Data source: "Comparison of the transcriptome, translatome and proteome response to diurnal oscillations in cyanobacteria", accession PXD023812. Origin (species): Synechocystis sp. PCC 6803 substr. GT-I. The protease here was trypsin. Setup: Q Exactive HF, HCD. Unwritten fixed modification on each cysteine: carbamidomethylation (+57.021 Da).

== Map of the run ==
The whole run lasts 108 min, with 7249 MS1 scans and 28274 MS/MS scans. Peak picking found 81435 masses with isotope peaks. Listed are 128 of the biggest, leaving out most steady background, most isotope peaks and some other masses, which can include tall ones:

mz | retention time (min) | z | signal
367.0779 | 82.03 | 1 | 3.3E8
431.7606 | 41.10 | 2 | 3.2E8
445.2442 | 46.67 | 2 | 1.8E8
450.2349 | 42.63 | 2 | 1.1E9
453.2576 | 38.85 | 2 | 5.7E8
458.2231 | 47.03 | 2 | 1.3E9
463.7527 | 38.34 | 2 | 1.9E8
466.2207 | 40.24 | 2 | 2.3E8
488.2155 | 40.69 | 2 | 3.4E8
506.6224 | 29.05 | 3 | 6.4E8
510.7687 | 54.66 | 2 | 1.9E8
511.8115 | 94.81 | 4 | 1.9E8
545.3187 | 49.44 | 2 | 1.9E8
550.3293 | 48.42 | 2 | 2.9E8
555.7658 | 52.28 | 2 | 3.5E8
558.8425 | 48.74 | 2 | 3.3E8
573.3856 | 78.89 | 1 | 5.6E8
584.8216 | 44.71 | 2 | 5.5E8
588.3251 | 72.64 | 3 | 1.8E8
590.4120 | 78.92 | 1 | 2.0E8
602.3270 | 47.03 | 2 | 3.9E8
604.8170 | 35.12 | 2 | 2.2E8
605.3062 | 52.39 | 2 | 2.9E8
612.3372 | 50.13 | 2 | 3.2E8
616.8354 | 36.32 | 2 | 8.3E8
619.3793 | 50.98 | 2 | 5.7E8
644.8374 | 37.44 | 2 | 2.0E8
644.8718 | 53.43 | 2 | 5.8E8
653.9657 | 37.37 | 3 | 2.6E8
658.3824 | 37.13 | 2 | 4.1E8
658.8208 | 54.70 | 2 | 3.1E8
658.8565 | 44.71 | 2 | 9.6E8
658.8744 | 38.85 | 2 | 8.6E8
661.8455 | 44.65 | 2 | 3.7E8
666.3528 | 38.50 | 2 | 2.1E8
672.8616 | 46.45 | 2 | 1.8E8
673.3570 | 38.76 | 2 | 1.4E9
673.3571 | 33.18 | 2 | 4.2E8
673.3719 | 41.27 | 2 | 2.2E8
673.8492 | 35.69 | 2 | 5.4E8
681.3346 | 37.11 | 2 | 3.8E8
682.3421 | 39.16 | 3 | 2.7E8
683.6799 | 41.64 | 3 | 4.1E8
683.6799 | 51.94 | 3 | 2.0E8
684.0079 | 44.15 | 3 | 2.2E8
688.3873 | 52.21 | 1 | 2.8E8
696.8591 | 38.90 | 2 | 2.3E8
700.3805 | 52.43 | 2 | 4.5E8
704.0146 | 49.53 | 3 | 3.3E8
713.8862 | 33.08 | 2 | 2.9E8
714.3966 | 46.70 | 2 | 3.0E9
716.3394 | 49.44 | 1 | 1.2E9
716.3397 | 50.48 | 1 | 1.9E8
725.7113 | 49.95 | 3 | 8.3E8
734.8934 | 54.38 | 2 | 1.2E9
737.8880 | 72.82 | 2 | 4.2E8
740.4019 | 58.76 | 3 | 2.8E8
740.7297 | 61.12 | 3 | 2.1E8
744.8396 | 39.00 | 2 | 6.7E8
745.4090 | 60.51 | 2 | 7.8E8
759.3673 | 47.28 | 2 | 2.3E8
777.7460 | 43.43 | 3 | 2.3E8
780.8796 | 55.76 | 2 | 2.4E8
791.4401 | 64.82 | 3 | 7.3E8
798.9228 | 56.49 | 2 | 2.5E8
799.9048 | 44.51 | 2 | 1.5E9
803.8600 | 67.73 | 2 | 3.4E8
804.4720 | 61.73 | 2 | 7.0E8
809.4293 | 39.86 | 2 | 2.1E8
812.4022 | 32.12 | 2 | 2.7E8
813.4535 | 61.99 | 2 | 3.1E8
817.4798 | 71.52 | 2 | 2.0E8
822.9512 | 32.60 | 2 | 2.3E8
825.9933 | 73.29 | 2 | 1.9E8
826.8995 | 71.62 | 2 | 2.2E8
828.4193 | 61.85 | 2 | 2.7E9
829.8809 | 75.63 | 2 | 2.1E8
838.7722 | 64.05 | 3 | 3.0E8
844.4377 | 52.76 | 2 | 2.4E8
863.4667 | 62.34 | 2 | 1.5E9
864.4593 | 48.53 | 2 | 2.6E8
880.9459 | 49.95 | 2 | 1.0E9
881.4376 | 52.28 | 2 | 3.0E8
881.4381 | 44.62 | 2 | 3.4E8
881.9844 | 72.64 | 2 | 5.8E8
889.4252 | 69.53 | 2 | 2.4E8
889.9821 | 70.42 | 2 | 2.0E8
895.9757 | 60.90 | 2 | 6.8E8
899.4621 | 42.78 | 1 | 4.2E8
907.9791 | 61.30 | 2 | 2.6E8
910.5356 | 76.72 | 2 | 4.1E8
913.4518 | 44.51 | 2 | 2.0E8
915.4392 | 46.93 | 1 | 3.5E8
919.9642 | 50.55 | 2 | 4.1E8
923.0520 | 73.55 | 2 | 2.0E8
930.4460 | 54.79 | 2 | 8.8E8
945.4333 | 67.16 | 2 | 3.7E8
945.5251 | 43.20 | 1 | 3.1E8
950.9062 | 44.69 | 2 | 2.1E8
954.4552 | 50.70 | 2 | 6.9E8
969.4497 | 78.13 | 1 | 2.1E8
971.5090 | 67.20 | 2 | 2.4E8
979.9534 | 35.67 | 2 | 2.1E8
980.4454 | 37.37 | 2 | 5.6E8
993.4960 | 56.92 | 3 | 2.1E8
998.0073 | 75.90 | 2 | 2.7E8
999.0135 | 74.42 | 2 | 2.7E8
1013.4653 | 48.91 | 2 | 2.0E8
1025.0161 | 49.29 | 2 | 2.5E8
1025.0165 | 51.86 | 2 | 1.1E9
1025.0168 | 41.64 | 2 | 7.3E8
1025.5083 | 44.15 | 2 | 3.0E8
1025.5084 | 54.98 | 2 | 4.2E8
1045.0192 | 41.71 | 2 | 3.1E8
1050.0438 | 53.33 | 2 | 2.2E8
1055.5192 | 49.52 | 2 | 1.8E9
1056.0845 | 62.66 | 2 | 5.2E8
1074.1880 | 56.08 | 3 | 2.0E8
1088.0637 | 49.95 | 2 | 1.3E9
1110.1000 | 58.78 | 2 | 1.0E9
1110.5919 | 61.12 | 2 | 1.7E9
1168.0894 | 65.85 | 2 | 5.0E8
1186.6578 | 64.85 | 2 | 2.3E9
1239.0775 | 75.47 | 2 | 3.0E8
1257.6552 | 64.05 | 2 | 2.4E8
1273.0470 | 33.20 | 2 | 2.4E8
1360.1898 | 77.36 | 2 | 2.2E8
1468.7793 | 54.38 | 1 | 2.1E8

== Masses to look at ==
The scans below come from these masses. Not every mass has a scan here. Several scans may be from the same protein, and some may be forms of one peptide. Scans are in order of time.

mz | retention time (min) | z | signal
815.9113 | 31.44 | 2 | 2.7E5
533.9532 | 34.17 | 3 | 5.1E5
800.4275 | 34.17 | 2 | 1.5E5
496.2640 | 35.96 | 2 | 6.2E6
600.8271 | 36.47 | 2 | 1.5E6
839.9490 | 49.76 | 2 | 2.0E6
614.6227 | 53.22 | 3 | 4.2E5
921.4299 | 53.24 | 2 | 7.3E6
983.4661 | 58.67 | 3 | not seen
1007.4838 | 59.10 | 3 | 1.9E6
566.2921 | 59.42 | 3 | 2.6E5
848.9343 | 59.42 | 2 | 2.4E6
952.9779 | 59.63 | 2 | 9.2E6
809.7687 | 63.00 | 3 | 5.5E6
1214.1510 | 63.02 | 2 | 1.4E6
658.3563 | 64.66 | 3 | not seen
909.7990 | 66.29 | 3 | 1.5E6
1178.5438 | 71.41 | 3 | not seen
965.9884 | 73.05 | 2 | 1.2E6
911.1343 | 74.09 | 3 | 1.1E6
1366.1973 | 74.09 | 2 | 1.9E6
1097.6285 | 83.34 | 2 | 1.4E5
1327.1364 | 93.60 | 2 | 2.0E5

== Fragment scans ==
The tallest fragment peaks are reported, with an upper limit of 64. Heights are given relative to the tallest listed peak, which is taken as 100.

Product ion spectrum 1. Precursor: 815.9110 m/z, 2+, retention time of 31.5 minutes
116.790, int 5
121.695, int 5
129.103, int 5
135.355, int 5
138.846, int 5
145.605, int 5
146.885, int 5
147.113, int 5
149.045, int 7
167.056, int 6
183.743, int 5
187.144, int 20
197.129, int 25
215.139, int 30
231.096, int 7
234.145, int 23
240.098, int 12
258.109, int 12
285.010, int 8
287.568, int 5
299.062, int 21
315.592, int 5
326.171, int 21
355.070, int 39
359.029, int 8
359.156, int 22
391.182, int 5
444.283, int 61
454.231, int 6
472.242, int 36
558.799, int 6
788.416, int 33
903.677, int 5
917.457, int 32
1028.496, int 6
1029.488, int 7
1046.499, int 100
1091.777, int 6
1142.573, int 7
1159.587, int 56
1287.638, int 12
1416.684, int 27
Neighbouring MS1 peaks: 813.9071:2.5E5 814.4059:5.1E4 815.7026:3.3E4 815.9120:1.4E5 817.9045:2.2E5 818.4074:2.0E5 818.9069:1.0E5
Fragment annotation: y1 +K 147.113; y2 +S 234.145; y4 +PL 444.283; y7 +TNE 788.416; y8 +E 917.457; y9 +E 1046.499; y10 +I 1159.587; y11 +Q 1287.638; y12 +E 1416.684; b2 +IT 215.139; b4 +EQ 472.242; y1-H2O 129.103; y9-H2O 1028.496; b2-H2O 197.129; b3-H2O 326.171; b4-H2O 454.231; a2 187.144; internal TE 231.096; internal EQ-H2O 240.098; internal EQ 258.109; internal TEQ 359.156
Leading candidate: ITEQIEETNEPLSK
P(correct): 99%
Not ruled out: none close
From: Sll1891 protein (sll1891, P74109)

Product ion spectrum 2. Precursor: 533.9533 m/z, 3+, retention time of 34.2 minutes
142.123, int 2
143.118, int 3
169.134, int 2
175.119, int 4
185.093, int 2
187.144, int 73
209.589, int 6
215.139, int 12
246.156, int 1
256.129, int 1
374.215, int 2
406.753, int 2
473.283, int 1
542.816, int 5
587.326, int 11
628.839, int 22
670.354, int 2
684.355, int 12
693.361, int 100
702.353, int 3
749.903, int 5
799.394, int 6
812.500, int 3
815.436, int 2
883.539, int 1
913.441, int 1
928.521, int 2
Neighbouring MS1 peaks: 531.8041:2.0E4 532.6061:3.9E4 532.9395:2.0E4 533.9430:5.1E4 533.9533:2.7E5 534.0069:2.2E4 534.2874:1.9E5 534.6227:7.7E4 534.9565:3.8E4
Fragment annotation: y1 +R 175.119; y2 +A 246.156; y3 +Q 374.215; y4 +V 473.283; y5 +N 587.326; y6 +D 702.353; y7 +L 815.436; y8 +L 928.521; y9^2 +R 542.816; y11^2 +GD 628.839; y12^2 +E 693.361; y13^2 +I 749.903; b2 +TI 215.139; a2 187.144
Leading candidate: TIEGDRLLDNVQAR
P(correct): 99%
Not ruled out: none close
From: Acetylornithine aminotransferase (argD, P73133)

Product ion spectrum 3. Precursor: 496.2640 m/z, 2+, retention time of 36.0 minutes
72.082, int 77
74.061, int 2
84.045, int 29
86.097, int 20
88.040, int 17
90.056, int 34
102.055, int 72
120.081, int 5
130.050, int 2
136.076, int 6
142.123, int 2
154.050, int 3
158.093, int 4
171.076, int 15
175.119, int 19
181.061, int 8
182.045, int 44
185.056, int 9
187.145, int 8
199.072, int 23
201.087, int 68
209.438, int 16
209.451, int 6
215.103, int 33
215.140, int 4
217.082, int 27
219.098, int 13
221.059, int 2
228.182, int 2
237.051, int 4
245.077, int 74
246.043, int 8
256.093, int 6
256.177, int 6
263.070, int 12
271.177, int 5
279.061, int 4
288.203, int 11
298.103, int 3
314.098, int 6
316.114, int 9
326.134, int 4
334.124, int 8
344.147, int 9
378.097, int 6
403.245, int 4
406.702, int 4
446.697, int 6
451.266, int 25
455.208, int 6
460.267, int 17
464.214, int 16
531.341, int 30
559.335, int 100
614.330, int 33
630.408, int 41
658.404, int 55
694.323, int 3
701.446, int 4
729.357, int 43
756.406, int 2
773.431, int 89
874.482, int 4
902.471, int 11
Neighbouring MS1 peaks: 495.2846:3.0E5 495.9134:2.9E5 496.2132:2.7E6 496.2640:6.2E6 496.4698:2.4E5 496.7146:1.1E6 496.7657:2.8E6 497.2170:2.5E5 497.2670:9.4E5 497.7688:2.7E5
Fragment annotation: y1 +A 90.056; y2 +E 219.098; y3 +D 334.124; b2 +RV 256.177; b3 +F 403.245; b4 +G 460.267; b5 +V 559.335; b6 +V 658.404; b7 +D 773.431; b8 +E 902.471; y2-H2O 201.087; y3-H2O 316.114; b7-NH3 756.406; a2 228.182; a5 531.341; a6 630.408; a8 874.482; internal VD 215.103; internal DE-CO 217.082; internal DE 245.077; internal VDE-H2O 326.134; internal VDE 344.147; imm V 72.082; imm E-H2O 84.045; imm D 88.040; imm E 102.055; imm F 120.081
Leading candidate: RVFGVVDEA
P(correct): 99%
Not ruled out: none close
From: Magnesium-chelatase subunit ChlI (chlI, P51634)
Looks chimeric with: DM[+15.9949]DYYLR, 2+, precursor 496.21. Ions: y1 175.119; b2 263.070; y2 288.203; b3 378.097; y3 451.266; y4 614.330; y5 729.357

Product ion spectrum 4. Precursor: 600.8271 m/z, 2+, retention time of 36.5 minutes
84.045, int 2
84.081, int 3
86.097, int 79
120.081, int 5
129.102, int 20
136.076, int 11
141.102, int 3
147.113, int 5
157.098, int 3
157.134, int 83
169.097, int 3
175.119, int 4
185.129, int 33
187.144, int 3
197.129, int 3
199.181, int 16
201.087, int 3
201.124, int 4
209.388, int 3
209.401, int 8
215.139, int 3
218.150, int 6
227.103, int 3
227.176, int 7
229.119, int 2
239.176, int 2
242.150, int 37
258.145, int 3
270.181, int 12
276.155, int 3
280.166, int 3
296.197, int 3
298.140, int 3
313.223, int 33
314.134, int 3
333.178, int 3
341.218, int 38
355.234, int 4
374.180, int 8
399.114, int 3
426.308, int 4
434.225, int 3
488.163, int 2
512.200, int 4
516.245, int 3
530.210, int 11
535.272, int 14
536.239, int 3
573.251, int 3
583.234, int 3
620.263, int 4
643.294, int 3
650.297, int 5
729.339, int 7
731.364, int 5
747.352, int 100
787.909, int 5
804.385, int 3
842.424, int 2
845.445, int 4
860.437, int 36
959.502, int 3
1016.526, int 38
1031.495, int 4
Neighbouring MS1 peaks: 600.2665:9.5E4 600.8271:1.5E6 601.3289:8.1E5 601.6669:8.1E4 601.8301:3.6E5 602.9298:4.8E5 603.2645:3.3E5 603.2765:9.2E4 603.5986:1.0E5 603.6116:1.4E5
Fragment annotation: y1 +K 147.113; y2 +A 218.150; y3 +N[+0.9840] 333.178; y4 +T 434.225; y5 +T 535.272; y6 +D 650.297; y7 +P 747.352; y7^2 374.180; y8 +I 860.437; y9 +V 959.502; y10 +G 1016.526; b2 +AI 185.129; b3 +G 242.150; b4 +V 341.218; y1-H2O 129.102; y2-NH3 201.124; y7-H2O 729.339; y8-H2O 842.424; a2 157.134; a4 313.223; internal GV 157.098; internal IGV 270.181; internal PDT 314.134; internal PDTTN[+0.9840] 530.210; imm K-NH3 84.081; imm L/I 86.097
Leading candidate: AIGVIPDTTN[+0.9840]AK
P(correct): 99%
Not ruled out: none close
From: Sll0224 protein (sll0224, P72707)

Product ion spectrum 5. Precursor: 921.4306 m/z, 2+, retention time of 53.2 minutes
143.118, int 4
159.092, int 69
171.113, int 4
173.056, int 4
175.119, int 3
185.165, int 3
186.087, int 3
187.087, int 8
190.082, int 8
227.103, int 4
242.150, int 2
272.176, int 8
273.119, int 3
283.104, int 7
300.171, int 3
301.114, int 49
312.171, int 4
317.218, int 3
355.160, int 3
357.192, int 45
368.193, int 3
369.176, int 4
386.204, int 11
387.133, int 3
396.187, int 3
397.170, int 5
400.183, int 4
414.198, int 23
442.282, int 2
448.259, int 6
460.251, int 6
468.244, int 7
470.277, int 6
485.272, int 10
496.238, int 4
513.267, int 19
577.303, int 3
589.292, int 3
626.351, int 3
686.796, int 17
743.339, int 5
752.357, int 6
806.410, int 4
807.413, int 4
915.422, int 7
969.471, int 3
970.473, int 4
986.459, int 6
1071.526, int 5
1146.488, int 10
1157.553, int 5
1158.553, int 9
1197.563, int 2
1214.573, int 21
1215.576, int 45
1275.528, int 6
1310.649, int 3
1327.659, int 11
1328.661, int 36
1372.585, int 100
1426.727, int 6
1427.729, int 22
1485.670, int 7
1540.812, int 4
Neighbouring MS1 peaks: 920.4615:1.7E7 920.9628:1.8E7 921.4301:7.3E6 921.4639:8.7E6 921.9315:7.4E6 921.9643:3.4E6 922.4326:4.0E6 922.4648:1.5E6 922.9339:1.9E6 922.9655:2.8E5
Fragment annotation: y1 +R 175.119; y4 +GVE 460.251; y5 +E 589.292; y6 +Y 752.357; y7 +Y 915.422; y8 +A 986.459; y9 +C 1146.488; y10 +E 1275.528; y11 +P 1372.585; y11^2 686.796; y12 +L 1485.670; y12^2 743.339; b2 +GI 171.113; b3 +W 357.192; b4 +L 470.277; y3-NH3 386.204; a2 143.118; a4 442.282; internal PE 227.103; internal IW-CO 272.176; internal IW 300.171; internal PEC 387.133; imm W 159.092
Leading candidate: GIWLPECAYYEGVER
P(correct): 99%
Not ruled out: none close
From: Sll0735 protein (sll0735, P74630)

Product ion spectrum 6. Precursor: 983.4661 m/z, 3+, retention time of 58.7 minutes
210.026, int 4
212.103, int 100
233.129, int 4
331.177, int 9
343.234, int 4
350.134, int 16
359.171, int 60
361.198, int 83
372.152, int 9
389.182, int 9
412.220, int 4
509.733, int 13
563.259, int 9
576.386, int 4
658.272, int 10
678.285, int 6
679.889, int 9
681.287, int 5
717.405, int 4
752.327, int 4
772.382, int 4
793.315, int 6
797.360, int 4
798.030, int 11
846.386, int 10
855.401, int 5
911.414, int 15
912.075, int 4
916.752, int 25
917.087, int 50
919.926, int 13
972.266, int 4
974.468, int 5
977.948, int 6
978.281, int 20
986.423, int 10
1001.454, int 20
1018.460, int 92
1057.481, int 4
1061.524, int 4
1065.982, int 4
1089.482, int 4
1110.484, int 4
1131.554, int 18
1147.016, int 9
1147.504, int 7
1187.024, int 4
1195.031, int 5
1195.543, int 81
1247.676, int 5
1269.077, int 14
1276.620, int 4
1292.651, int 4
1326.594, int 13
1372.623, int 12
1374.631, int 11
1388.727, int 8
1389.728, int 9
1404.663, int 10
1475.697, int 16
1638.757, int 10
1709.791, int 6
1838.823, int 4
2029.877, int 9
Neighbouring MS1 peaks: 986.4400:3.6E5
Fragment annotation: y2 +WR 361.198; y4 +SD 563.259; y5 +D 678.285; y6 +D 793.315; y8 +PK 1018.460; y8^2 509.733; y9 +L 1131.554; y11 +CL 1404.663; y12 +A 1475.697; y13 +Y 1638.757; y14 +A 1709.791; y14^2 855.401; y15^2 +E 919.926; y16^2 +Y 1001.454; y18^2 +YQ 1147.016; y19^2 +P 1195.543; y20^2 +F 1269.077; y22^2 +PN 1374.631; y22^3 916.752; y15-NH3^2 911.414; y19-NH3^2 1187.024; internal PN 212.103; internal PNF 359.171; internal PYQ 389.182; internal PKDDSD 658.272; internal PYQYE 681.287; internal PYQYEA 752.327; y22^3 M+1 917.087
Leading candidate: VVPNFPYQYEAYACLLPKDDSDWR as its M+2 isotope
P(correct): 99%
Not ruled out: none close
From: Sll0224 protein (sll0224, P72707)

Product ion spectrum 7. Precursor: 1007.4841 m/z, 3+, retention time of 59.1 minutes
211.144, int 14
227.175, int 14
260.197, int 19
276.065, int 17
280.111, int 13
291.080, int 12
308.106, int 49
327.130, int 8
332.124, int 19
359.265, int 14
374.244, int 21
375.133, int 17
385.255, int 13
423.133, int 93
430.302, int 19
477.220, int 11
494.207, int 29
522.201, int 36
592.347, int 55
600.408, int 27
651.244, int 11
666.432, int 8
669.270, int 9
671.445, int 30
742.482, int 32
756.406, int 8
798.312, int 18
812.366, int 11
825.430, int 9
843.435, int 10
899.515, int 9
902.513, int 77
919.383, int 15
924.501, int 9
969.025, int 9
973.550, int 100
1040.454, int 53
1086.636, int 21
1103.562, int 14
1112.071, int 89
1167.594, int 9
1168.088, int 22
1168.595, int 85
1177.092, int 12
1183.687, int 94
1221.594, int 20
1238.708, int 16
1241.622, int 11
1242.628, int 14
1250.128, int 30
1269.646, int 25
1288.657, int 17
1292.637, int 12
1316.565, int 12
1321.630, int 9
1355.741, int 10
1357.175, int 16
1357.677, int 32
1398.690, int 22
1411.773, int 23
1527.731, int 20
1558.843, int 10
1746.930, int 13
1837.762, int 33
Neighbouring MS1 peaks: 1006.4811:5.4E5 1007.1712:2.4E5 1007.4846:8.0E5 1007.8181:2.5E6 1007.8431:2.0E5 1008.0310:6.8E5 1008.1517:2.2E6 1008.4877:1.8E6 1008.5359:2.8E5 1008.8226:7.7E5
Fragment annotation: y2 +LK 260.197; y3 +V 359.265; y4 +A 430.302; y6 +GL 600.408; y7 +A 671.445; y8 +A 742.482; y9 +C 902.513; y10 +A 973.550; y11 +L 1086.636; y12 +P 1183.687; y12^2 592.347; y15 +GGN 1411.773; y16 +F 1558.843; y18 +ST 1746.930; y23^2 1112.071; y25^2 +FE 1250.128; y27^2 +DV 1357.175; b2 +FC 308.106; b3 +D 423.133; b4 +V 522.201; b5 +F 669.270; b6 +E 798.312; b17 1837.762; b17^2 919.383; y23-NH3^2 1103.562; y24-H2O^2 1167.594; y24-NH3^2 1168.088; y25-NH3^2 1241.622; a2 280.111; a4 494.207; internal PL 211.144; internal CD 276.065; internal CDV 375.133; internal PGNHA 477.220; y27^2 M+1 1357.677
Leading candidate: FCDVFEPGNHASTFGGNPLACAAGLAVLK
P(correct): 99%
Not ruled out: none close
From: Acetylornithine aminotransferase (argD, P73133)
Looks chimeric with: ILFLEETPDLSQQDPIR, 2+, precursor 1007.53. Ions: b2 227.175; b3 374.244; y3 385.255; y7 843.435; y10 1168.595; y11 1269.646; y12 1398.690; y13 1527.731

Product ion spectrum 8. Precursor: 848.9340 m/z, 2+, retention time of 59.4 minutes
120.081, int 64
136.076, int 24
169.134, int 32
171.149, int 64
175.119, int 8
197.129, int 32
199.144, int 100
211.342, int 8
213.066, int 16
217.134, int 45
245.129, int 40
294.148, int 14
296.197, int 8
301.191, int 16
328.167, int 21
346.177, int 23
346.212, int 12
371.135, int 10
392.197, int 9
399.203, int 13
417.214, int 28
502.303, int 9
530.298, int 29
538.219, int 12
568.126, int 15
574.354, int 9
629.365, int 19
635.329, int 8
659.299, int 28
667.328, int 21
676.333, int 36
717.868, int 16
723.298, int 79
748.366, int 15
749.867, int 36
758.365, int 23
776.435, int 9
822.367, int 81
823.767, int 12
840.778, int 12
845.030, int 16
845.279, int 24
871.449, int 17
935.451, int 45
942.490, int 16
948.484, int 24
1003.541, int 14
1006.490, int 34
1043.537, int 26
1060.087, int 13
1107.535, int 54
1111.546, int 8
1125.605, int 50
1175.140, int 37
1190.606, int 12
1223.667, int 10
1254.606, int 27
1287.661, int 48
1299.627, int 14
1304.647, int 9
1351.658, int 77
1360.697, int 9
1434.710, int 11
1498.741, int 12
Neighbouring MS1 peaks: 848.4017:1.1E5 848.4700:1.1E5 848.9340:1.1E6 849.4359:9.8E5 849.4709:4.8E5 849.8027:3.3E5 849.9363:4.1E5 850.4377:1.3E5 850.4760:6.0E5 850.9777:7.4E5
Fragment annotation: y2 +M[+15.9949]K 294.148; y4 +DE 538.219; y6 +GQ 723.298; y7 +V 822.367; y8 +I 935.451; y9 +A 1006.490; y10 +T 1107.535; y11 +F 1254.606; y12 +P 1351.658; y12^2 676.333; y13^2 +F 749.867; b2 +VV 199.144; b3 +F 346.212; y6-CH4SO 659.299; y7-CH4SO 758.365; y8-CH4SO 871.449; y9-CH4SO 942.490; y10-CH4SO 1043.537; y11-CH4SO 1190.606; y12-CH4SO 1287.661; y12-H2O^2 667.328; y13-CH4SO^2 717.868; a2 171.149; internal FP-CO 217.134; internal FP 245.129; internal PFT-H2O 328.167; internal PFT 346.177; internal FPF 392.197; internal PFTA 417.214; internal PFTAI 530.298; internal PFTAIV 629.365; imm F 120.081
Leading candidate: VVFPFTAIVGQDEM[+15.9949]K
P(correct): 99%
Not ruled out: none close
From: Magnesium-chelatase subunit ChlI (chlI, P51634)

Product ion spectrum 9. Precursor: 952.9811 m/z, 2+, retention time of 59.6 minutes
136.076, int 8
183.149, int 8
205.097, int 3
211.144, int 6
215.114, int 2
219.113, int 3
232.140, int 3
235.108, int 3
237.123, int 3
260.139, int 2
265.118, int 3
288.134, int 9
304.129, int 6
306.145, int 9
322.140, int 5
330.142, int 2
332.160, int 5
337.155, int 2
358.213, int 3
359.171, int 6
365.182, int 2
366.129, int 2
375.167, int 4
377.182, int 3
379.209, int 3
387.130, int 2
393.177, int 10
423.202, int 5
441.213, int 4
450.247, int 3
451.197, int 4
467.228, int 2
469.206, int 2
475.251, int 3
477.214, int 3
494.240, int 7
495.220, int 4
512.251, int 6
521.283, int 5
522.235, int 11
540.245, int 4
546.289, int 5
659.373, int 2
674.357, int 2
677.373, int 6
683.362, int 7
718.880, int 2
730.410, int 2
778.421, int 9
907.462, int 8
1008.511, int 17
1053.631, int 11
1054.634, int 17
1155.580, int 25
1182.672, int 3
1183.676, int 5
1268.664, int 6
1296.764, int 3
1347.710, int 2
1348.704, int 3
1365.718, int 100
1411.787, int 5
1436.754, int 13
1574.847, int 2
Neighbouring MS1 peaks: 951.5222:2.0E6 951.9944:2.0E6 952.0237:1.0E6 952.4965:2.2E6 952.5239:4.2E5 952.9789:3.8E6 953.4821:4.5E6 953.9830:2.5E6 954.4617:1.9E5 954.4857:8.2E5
Fragment annotation: y2 +GR 232.140; y3 +F 379.209; y4 +A 450.247; y5 +A 521.283; y7 +GV 677.373; y8 +T 778.421; y9 +E 907.462; y10 +T 1008.511; y11 +F 1155.580; y12 +I 1268.664; y13 +P 1365.718; y13^2 683.362; y14 +A 1436.754; y14^2 718.880; b2 +FG 205.097; b3 +T 306.145; b4 +Y 469.206; b5 +A 540.245; y2-NH3 215.114; y13-H2O 1347.710; y13-H2O^2 674.357; b3-H2O 288.134; b4-H2O 451.197; b5-H2O 522.235; a4 441.213; a5 512.251; internal PI-CO 183.149; internal PI 211.144; internal AF 219.113; internal YA 235.108; internal TY-CO 237.123; internal TY 265.118; internal GTY-H2O 304.129; internal GTY 322.140; internal YAP 332.160; internal PIF 358.213; internal GTYA 393.177; imm Y 136.076; y13-H2O M+1 1348.704
Leading candidate: FGTYAPIFTETGVAAFGR
P(correct): 99%
Not ruled out: none close
From: Sll0735 protein (sll0735, P74630)

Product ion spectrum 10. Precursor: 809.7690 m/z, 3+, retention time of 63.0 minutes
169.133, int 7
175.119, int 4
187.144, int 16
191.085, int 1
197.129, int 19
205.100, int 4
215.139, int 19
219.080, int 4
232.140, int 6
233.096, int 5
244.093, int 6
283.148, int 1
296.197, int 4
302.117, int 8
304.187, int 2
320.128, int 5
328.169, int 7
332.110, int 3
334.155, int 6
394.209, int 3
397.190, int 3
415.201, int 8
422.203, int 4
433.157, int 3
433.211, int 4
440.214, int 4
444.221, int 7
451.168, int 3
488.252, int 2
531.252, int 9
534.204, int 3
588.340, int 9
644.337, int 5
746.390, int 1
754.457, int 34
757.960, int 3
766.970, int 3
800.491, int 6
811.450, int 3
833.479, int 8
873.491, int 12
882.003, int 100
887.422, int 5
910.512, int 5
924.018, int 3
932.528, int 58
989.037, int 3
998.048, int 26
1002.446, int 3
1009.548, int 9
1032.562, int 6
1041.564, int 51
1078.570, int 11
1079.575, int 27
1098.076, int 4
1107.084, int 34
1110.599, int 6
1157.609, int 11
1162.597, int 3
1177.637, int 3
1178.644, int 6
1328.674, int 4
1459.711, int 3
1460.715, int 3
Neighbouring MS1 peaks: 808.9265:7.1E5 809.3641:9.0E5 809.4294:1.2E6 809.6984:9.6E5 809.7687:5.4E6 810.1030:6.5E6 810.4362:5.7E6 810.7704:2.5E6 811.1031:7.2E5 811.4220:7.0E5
Fragment annotation: y1 +R 175.119; y6 754.457; y14^2 833.479; y15^2 +P 882.003; y16^2 +T 932.528; y17^2 +M 998.048; y18^2 +S 1041.564; y19^2 +M 1107.084; y20^2 +T 1157.609; b2 +IT 215.139; b4 +MS 433.211; y15-NH3^2 873.491; y16-NH3^2 924.018; y17-H2O^2 989.037; y18-H2O^2 1032.562; y19-H2O^2 1098.076; b2-H2O 197.129; b3-H2O 328.169; b4-H2O 415.201; a2 187.144; internal MS-CO 191.085; internal TM-CO 205.100; internal MS 219.080; internal TM 233.096; internal TMS-H2O 302.117; internal TMS 320.128; internal TMSM 451.168
Leading candidate: ITMSMTPPLVSMLRDPLLQQR
P(correct): 90%
Not ruled out: none close
From: Sll0735 protein (sll0735, P74630)

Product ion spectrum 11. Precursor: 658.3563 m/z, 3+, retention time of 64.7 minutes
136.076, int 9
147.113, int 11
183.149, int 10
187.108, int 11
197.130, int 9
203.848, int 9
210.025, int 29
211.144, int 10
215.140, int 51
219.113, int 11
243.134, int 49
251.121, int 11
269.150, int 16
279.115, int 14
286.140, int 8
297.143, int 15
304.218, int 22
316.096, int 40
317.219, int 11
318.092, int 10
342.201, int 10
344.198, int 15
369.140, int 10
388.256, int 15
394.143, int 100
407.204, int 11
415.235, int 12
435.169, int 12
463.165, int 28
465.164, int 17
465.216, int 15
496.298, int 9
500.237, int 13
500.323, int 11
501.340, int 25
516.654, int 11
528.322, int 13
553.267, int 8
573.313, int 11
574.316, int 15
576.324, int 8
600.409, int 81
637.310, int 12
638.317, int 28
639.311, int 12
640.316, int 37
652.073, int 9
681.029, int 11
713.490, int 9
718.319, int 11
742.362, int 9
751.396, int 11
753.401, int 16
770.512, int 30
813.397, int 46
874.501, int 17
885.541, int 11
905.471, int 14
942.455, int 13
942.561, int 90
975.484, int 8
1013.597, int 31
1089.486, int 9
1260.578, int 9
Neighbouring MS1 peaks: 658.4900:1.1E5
Fragment annotation: y1 +K 147.113; y3 +GL 317.219; y4 +A 388.256; y5 +L 501.340; y6 +V 600.409; y7 +I 713.490; y8 +G 770.512; y9 +D 885.541; y10 +G 942.561; y11 +A 1013.597; b2 +LE 243.134; b5 +AGE 500.237; b7 +IE 742.362; b8 +A 813.397; b13 1260.578; b9-H2O 942.455; a2 215.140; internal AF 219.113; internal DGI 286.140
Leading candidate: LEAGEIEAFAGDGIVLAGLK
P(correct): 99%
Not ruled out: none close
From: Sll0224 protein (sll0224, P72707)

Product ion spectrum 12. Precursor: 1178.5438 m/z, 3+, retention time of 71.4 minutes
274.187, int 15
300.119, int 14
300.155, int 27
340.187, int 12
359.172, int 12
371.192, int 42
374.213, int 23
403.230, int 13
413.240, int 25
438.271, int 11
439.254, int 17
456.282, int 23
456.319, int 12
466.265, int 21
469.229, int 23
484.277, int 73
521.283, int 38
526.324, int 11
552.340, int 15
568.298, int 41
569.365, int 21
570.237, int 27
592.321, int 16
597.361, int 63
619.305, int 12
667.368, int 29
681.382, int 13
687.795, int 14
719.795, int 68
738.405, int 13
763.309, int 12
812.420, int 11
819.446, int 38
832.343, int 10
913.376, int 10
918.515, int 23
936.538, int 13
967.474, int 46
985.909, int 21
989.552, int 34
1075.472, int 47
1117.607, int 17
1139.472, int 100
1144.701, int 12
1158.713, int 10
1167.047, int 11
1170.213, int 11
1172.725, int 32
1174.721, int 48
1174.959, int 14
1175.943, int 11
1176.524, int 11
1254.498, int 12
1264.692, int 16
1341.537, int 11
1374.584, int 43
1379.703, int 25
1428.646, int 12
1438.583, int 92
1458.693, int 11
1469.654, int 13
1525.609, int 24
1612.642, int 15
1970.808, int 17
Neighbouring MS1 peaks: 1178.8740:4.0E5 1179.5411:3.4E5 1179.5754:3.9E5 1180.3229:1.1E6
Fragment annotation: y2 +VR 274.187; y3 +E 403.230; y5 +SE 619.305; y7 +M[+15.9949]M[+15.9949] 913.376; y9 +PE 1139.472; y9^2 570.237; y10 +D 1254.498; y11 +S 1341.537; y12 +P 1438.583; y12^2 719.795; y13 +S 1525.609; y13^2 763.309; y14 +S 1612.642; y17 +PFN 1970.808; y17^2 985.909; b4 371.192; b5 +L 484.277; b6 +L 597.361; b9 +PEI 936.538; y9-CH4SO 1075.472; y12-CH4SO 1374.584; y12-CH4SO^2 687.795; b5-H2O 466.265; a5 456.282; a6 569.365; internal PSD 300.119; internal LAD 300.155; internal LPE 340.187; internal PFN 359.172; internal LADL 413.240; internal DLLP 439.254; internal PEIE 469.229; internal PEIEV 568.298; internal PEIEVV 667.368
Leading candidate: ALADLLPEIEVVANDPFNSSPSDPEM[+15.9949]M[+15.9949]SEEVR
P(correct): 90%
Not ruled out: none close
From: Magnesium-chelatase subunit ChlI (chlI, P51634)

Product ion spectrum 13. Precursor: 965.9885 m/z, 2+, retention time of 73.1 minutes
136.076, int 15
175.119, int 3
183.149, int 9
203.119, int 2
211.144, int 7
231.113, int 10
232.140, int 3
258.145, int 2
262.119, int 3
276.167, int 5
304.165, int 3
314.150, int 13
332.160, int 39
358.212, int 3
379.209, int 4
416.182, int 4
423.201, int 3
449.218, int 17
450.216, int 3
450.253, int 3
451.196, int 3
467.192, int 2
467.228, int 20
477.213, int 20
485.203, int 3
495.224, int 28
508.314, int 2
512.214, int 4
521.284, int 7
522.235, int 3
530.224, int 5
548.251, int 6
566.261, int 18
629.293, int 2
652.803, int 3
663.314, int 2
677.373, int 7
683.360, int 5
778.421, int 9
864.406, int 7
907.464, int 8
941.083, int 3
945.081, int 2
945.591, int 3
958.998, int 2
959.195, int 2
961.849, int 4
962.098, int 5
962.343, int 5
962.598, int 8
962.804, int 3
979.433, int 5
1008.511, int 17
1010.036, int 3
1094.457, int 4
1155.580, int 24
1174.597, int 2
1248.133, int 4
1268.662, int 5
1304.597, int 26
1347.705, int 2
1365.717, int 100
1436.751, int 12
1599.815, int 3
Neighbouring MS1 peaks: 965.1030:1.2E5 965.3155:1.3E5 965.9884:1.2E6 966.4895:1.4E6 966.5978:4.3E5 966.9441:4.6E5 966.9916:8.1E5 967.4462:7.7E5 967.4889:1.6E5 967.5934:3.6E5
Against scan 9, this peptide measures about 26.01 Da heavier. Recurring here: that scan's y8, y9, y10, y11, y12, y13, y13^2 and y14. Shifted by that mass: scan 9's b2 to 231.113, b3 to 332.160, b4 to 495.224, b5 to 566.261.
Fragment annotation: y1 +R 175.119; y2 +G 232.140; y3 +F 379.209; y5 +AA 521.284; y7 +GV 677.373; y8 +T 778.421; y9 +E 907.464; y10 +T 1008.511; y11 +F 1155.580; y12 +I 1268.662; y13 +P 1365.717; y13^2 683.360; y14 +A 1436.751; y15 +Y 1599.815; b2 +[+26.0157]-FG 231.113; b3 +T 332.160; b4 +Y 495.224; b5 +A 566.261; b6 +P 663.314; y13-H2O 1347.705; b3-H2O 314.150; b4-H2O 477.213; b5-H2O 548.251; a2 203.119; a3 304.165; a4 467.228; internal PI-CO 183.149; internal PI 211.144; internal TGV 258.145; internal PIF 358.212; imm Y 136.076
Leading candidate: [+26.0157]-FGTYAPIFTETGVAAFGR
P(correct): 85%
Not ruled out: anything else [15%]
From: Sll0735 protein (sll0735, P74630)

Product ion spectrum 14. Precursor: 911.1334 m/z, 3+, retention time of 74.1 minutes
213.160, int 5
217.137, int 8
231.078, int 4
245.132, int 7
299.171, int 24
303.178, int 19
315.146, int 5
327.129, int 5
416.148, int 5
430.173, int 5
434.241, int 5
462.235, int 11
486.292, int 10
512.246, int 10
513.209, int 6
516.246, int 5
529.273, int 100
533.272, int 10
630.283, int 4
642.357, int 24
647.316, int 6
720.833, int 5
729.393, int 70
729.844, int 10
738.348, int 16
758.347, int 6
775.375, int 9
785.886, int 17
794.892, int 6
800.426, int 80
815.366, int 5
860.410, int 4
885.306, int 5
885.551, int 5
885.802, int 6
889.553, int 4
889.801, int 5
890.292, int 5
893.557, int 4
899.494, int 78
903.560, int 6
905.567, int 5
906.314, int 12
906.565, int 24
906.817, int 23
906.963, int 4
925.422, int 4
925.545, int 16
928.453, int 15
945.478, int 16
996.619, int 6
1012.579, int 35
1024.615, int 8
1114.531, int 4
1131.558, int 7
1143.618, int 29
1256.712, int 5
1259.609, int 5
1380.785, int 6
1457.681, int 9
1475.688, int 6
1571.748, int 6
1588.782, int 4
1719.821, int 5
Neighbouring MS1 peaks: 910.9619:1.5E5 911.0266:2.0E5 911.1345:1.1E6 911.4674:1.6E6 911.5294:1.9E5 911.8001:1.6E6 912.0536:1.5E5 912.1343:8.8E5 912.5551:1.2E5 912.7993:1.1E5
Fragment annotation: y2 +QR 303.178; y4 +PE 529.273; y5 +L 642.357; y6 +S 729.393; y7 +A 800.426; y8 +V 899.494; y9 +I 1012.579; y10 +M 1143.618; y11 +L 1256.712; b3 +ANL 299.171; b4 +Y 462.235; b5 +A 533.272; b6 +N 647.316; b7 +Q 775.375; b9 +GI 945.478; b10 +W 1131.558; b11 +Q 1259.609; b13 +DT 1475.688; b14 +L 1588.782; b15 +M 1719.821; y4-NH3 512.246; b5-NH3 516.246; b6-NH3 630.283; b7-NH3 758.347; b8-NH3 815.366; b9-NH3 928.453; b10-NH3 1114.531; b13-H2O 1457.681; b14-NH3 1571.748; a4 434.241; internal IV 213.160; internal LM-CO 217.137; internal LM 245.132; internal WQ 315.146; internal WQD 430.173
Leading candidate: ANLYANQGIWQDTLMIVASLPEQR
P(correct): 99%
Not ruled out: none close
From: Sll1891 protein (sll1891, P74109)

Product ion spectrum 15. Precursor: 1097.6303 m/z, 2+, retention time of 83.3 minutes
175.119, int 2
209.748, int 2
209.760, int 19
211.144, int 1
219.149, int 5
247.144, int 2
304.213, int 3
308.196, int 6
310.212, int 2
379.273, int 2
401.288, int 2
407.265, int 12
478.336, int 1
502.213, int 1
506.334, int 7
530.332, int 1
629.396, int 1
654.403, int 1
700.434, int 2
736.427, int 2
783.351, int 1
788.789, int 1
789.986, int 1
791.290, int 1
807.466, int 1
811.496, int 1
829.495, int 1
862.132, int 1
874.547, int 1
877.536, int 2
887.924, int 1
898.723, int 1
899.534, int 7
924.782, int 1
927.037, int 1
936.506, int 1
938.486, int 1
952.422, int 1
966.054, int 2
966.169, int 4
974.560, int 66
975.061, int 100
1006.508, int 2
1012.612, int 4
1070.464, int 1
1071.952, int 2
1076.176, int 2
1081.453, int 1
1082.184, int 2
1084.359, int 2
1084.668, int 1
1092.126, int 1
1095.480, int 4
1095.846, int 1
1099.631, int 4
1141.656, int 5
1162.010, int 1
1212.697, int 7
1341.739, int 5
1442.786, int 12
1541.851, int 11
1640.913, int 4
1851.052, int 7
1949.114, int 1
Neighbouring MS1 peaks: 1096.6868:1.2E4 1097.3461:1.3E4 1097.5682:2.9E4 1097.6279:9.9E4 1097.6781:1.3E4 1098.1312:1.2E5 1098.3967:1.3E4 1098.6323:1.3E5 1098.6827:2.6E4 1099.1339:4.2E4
Fragment annotation: y1 +R 175.119; y3 +IL 401.288; y4 +E 530.332; y5 +V 629.396; y6 +A 700.434; y8 +AQ 899.534; y9 +I 1012.612; y10 +E 1141.656; y11 +A 1212.697; y12 +E 1341.739; y13 +T 1442.786; y14 +V 1541.851; y15 +V 1640.913; y17 +PL 1851.052; y18^2 +P 974.560; b2 +FV 247.144; y18-NH3^2 966.054; a2 219.149; internal PL 211.144; internal PPL 308.196; internal PLV 310.212; internal VPPL 407.265; internal PPLVV 506.334; y18^2 M+1 975.061
Leading candidate: FVPPLVVTEAEIAQAVEILR
P(correct): 99%
Not ruled out: none close
From: Acetylornithine aminotransferase (argD, P73133)

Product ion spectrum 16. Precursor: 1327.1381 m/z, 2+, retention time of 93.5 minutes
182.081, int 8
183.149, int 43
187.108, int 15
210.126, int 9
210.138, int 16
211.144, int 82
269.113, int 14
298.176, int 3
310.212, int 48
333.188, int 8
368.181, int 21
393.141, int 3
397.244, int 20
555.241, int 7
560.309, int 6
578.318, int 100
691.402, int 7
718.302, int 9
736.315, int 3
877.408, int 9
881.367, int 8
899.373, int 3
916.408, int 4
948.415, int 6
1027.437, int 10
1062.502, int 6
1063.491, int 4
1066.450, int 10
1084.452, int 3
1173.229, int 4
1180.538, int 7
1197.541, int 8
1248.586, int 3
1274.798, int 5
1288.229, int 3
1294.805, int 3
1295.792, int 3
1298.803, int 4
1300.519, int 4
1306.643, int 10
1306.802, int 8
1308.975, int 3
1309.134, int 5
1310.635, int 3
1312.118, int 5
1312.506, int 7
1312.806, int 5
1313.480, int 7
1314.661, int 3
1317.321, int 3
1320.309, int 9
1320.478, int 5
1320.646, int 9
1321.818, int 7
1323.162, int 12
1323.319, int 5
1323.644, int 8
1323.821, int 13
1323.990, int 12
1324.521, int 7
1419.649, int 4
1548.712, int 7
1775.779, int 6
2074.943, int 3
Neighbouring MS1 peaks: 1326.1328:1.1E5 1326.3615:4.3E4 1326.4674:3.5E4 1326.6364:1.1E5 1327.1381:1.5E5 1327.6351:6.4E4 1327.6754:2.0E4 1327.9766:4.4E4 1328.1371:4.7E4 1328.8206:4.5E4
Fragment annotation: y1 +Y 182.081; y2 +S 269.113; y3 +V 368.181; y5 +PI 578.318; y6 +I 691.402; b6 736.315; b7 +Y 899.373; b8 +Q 1027.437; b9 +G 1084.452; b10 +I 1197.541; y5-H2O 560.309; b5-H2O 555.241; b6-H2O 718.302; b7-H2O 881.367; b9-H2O 1066.450; internal PIV 310.212; internal NDY 393.141; internal PIVS 397.244
Leading candidate: ETINDYYQGIVDSFEWIPIVSY as its M+2 isotope
P(correct): 90%
Not ruled out: none close
From: Sll0224 protein (sll0224, P72707)

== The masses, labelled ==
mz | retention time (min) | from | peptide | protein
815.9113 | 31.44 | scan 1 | ITEQIEETNEPLSK | Sll1891 protein (P74109)
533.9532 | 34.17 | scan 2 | TIEGDRLLDNVQAR | argD
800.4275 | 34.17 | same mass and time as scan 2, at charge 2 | TIEGDRLLDNVQAR | argD
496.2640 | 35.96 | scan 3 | RVFGVVDEA | chlI
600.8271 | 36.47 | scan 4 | AIGVIPDTTN[+0.9840]AK | Sll0224 protein (P72707)
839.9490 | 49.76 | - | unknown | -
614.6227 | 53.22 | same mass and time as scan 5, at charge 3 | GIWLPECAYYEGVER | Sll0735 protein (P74630)
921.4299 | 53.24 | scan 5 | GIWLPECAYYEGVER | Sll0735 protein (P74630)
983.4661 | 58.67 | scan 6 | VVPNFPYQYEAYACLLPKDDSDWR as its M+2 isotope | Sll0224 protein (P72707)
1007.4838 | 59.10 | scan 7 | FCDVFEPGNHASTFGGNPLACAAGLAVLK | argD
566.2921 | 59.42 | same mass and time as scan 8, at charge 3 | VVFPFTAIVGQDEM[+15.9949]K | chlI
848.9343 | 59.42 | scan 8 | VVFPFTAIVGQDEM[+15.9949]K | chlI
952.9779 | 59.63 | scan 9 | FGTYAPIFTETGVAAFGR | Sll0735 protein (P74630)
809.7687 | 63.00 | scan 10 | ITMSMTPPLVSMLRDPLLQQR | Sll0735 protein (P74630)
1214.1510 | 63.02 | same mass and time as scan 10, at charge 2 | ITMSMTPPLVSMLRDPLLQQR | Sll0735 protein (P74630)
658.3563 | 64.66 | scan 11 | LEAGEIEAFAGDGIVLAGLK | Sll0224 protein (P72707)
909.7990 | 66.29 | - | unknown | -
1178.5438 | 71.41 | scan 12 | ALADLLPEIEVVANDPFNSSPSDPEM[+15.9949]M[+15.9949]SEEVR | chlI
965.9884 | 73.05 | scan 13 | [+26.0157]-FGTYAPIFTETGVAAFGR | Sll0735 protein (P74630)
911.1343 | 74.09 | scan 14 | ANLYANQGIWQDTLMIVASLPEQR | Sll1891 protein (P74109)
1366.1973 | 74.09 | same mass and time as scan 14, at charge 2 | ANLYANQGIWQDTLMIVASLPEQR | Sll1891 protein (P74109)
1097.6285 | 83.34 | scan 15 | FVPPLVVTEAEIAQAVEILR | argD
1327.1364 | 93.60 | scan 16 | ETINDYYQGIVDSFEWIPIVSY as its M+2 isotope | Sll0224 protein (P72707)

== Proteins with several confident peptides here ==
- Scans 1 and 14: 2 peptides of Sll1891 protein (sll1891, P74109). These scans cover residues 180-217 of its 252 residues.
- Scans 2, 7 and 15: 3 peptides of Acetylornithine aminotransferase (argD, P73133). These scans cover residues 296-338 and 403-422 of its 429 residues.
- Scans 3, 8 and 12: 3 peptides of Magnesium-chelatase subunit ChlI (chlI, P51634). These scans cover residues 14-28, 59-90 and 349-357 of its 357 residues.
- Scans 4, 6, 11 and 16: 4 peptides of Sll0224 protein (sll0224, P72707). These scans cover residues 148-159, 183-202, 213-236 and 277-298 of its 298 residues.
- Scans 5, 9, 10 and 13: 3 peptides of Sll0735 protein (sll0735, P74630). These scans cover residues 58-78, 184-198 and 224-241 of its 529 residues.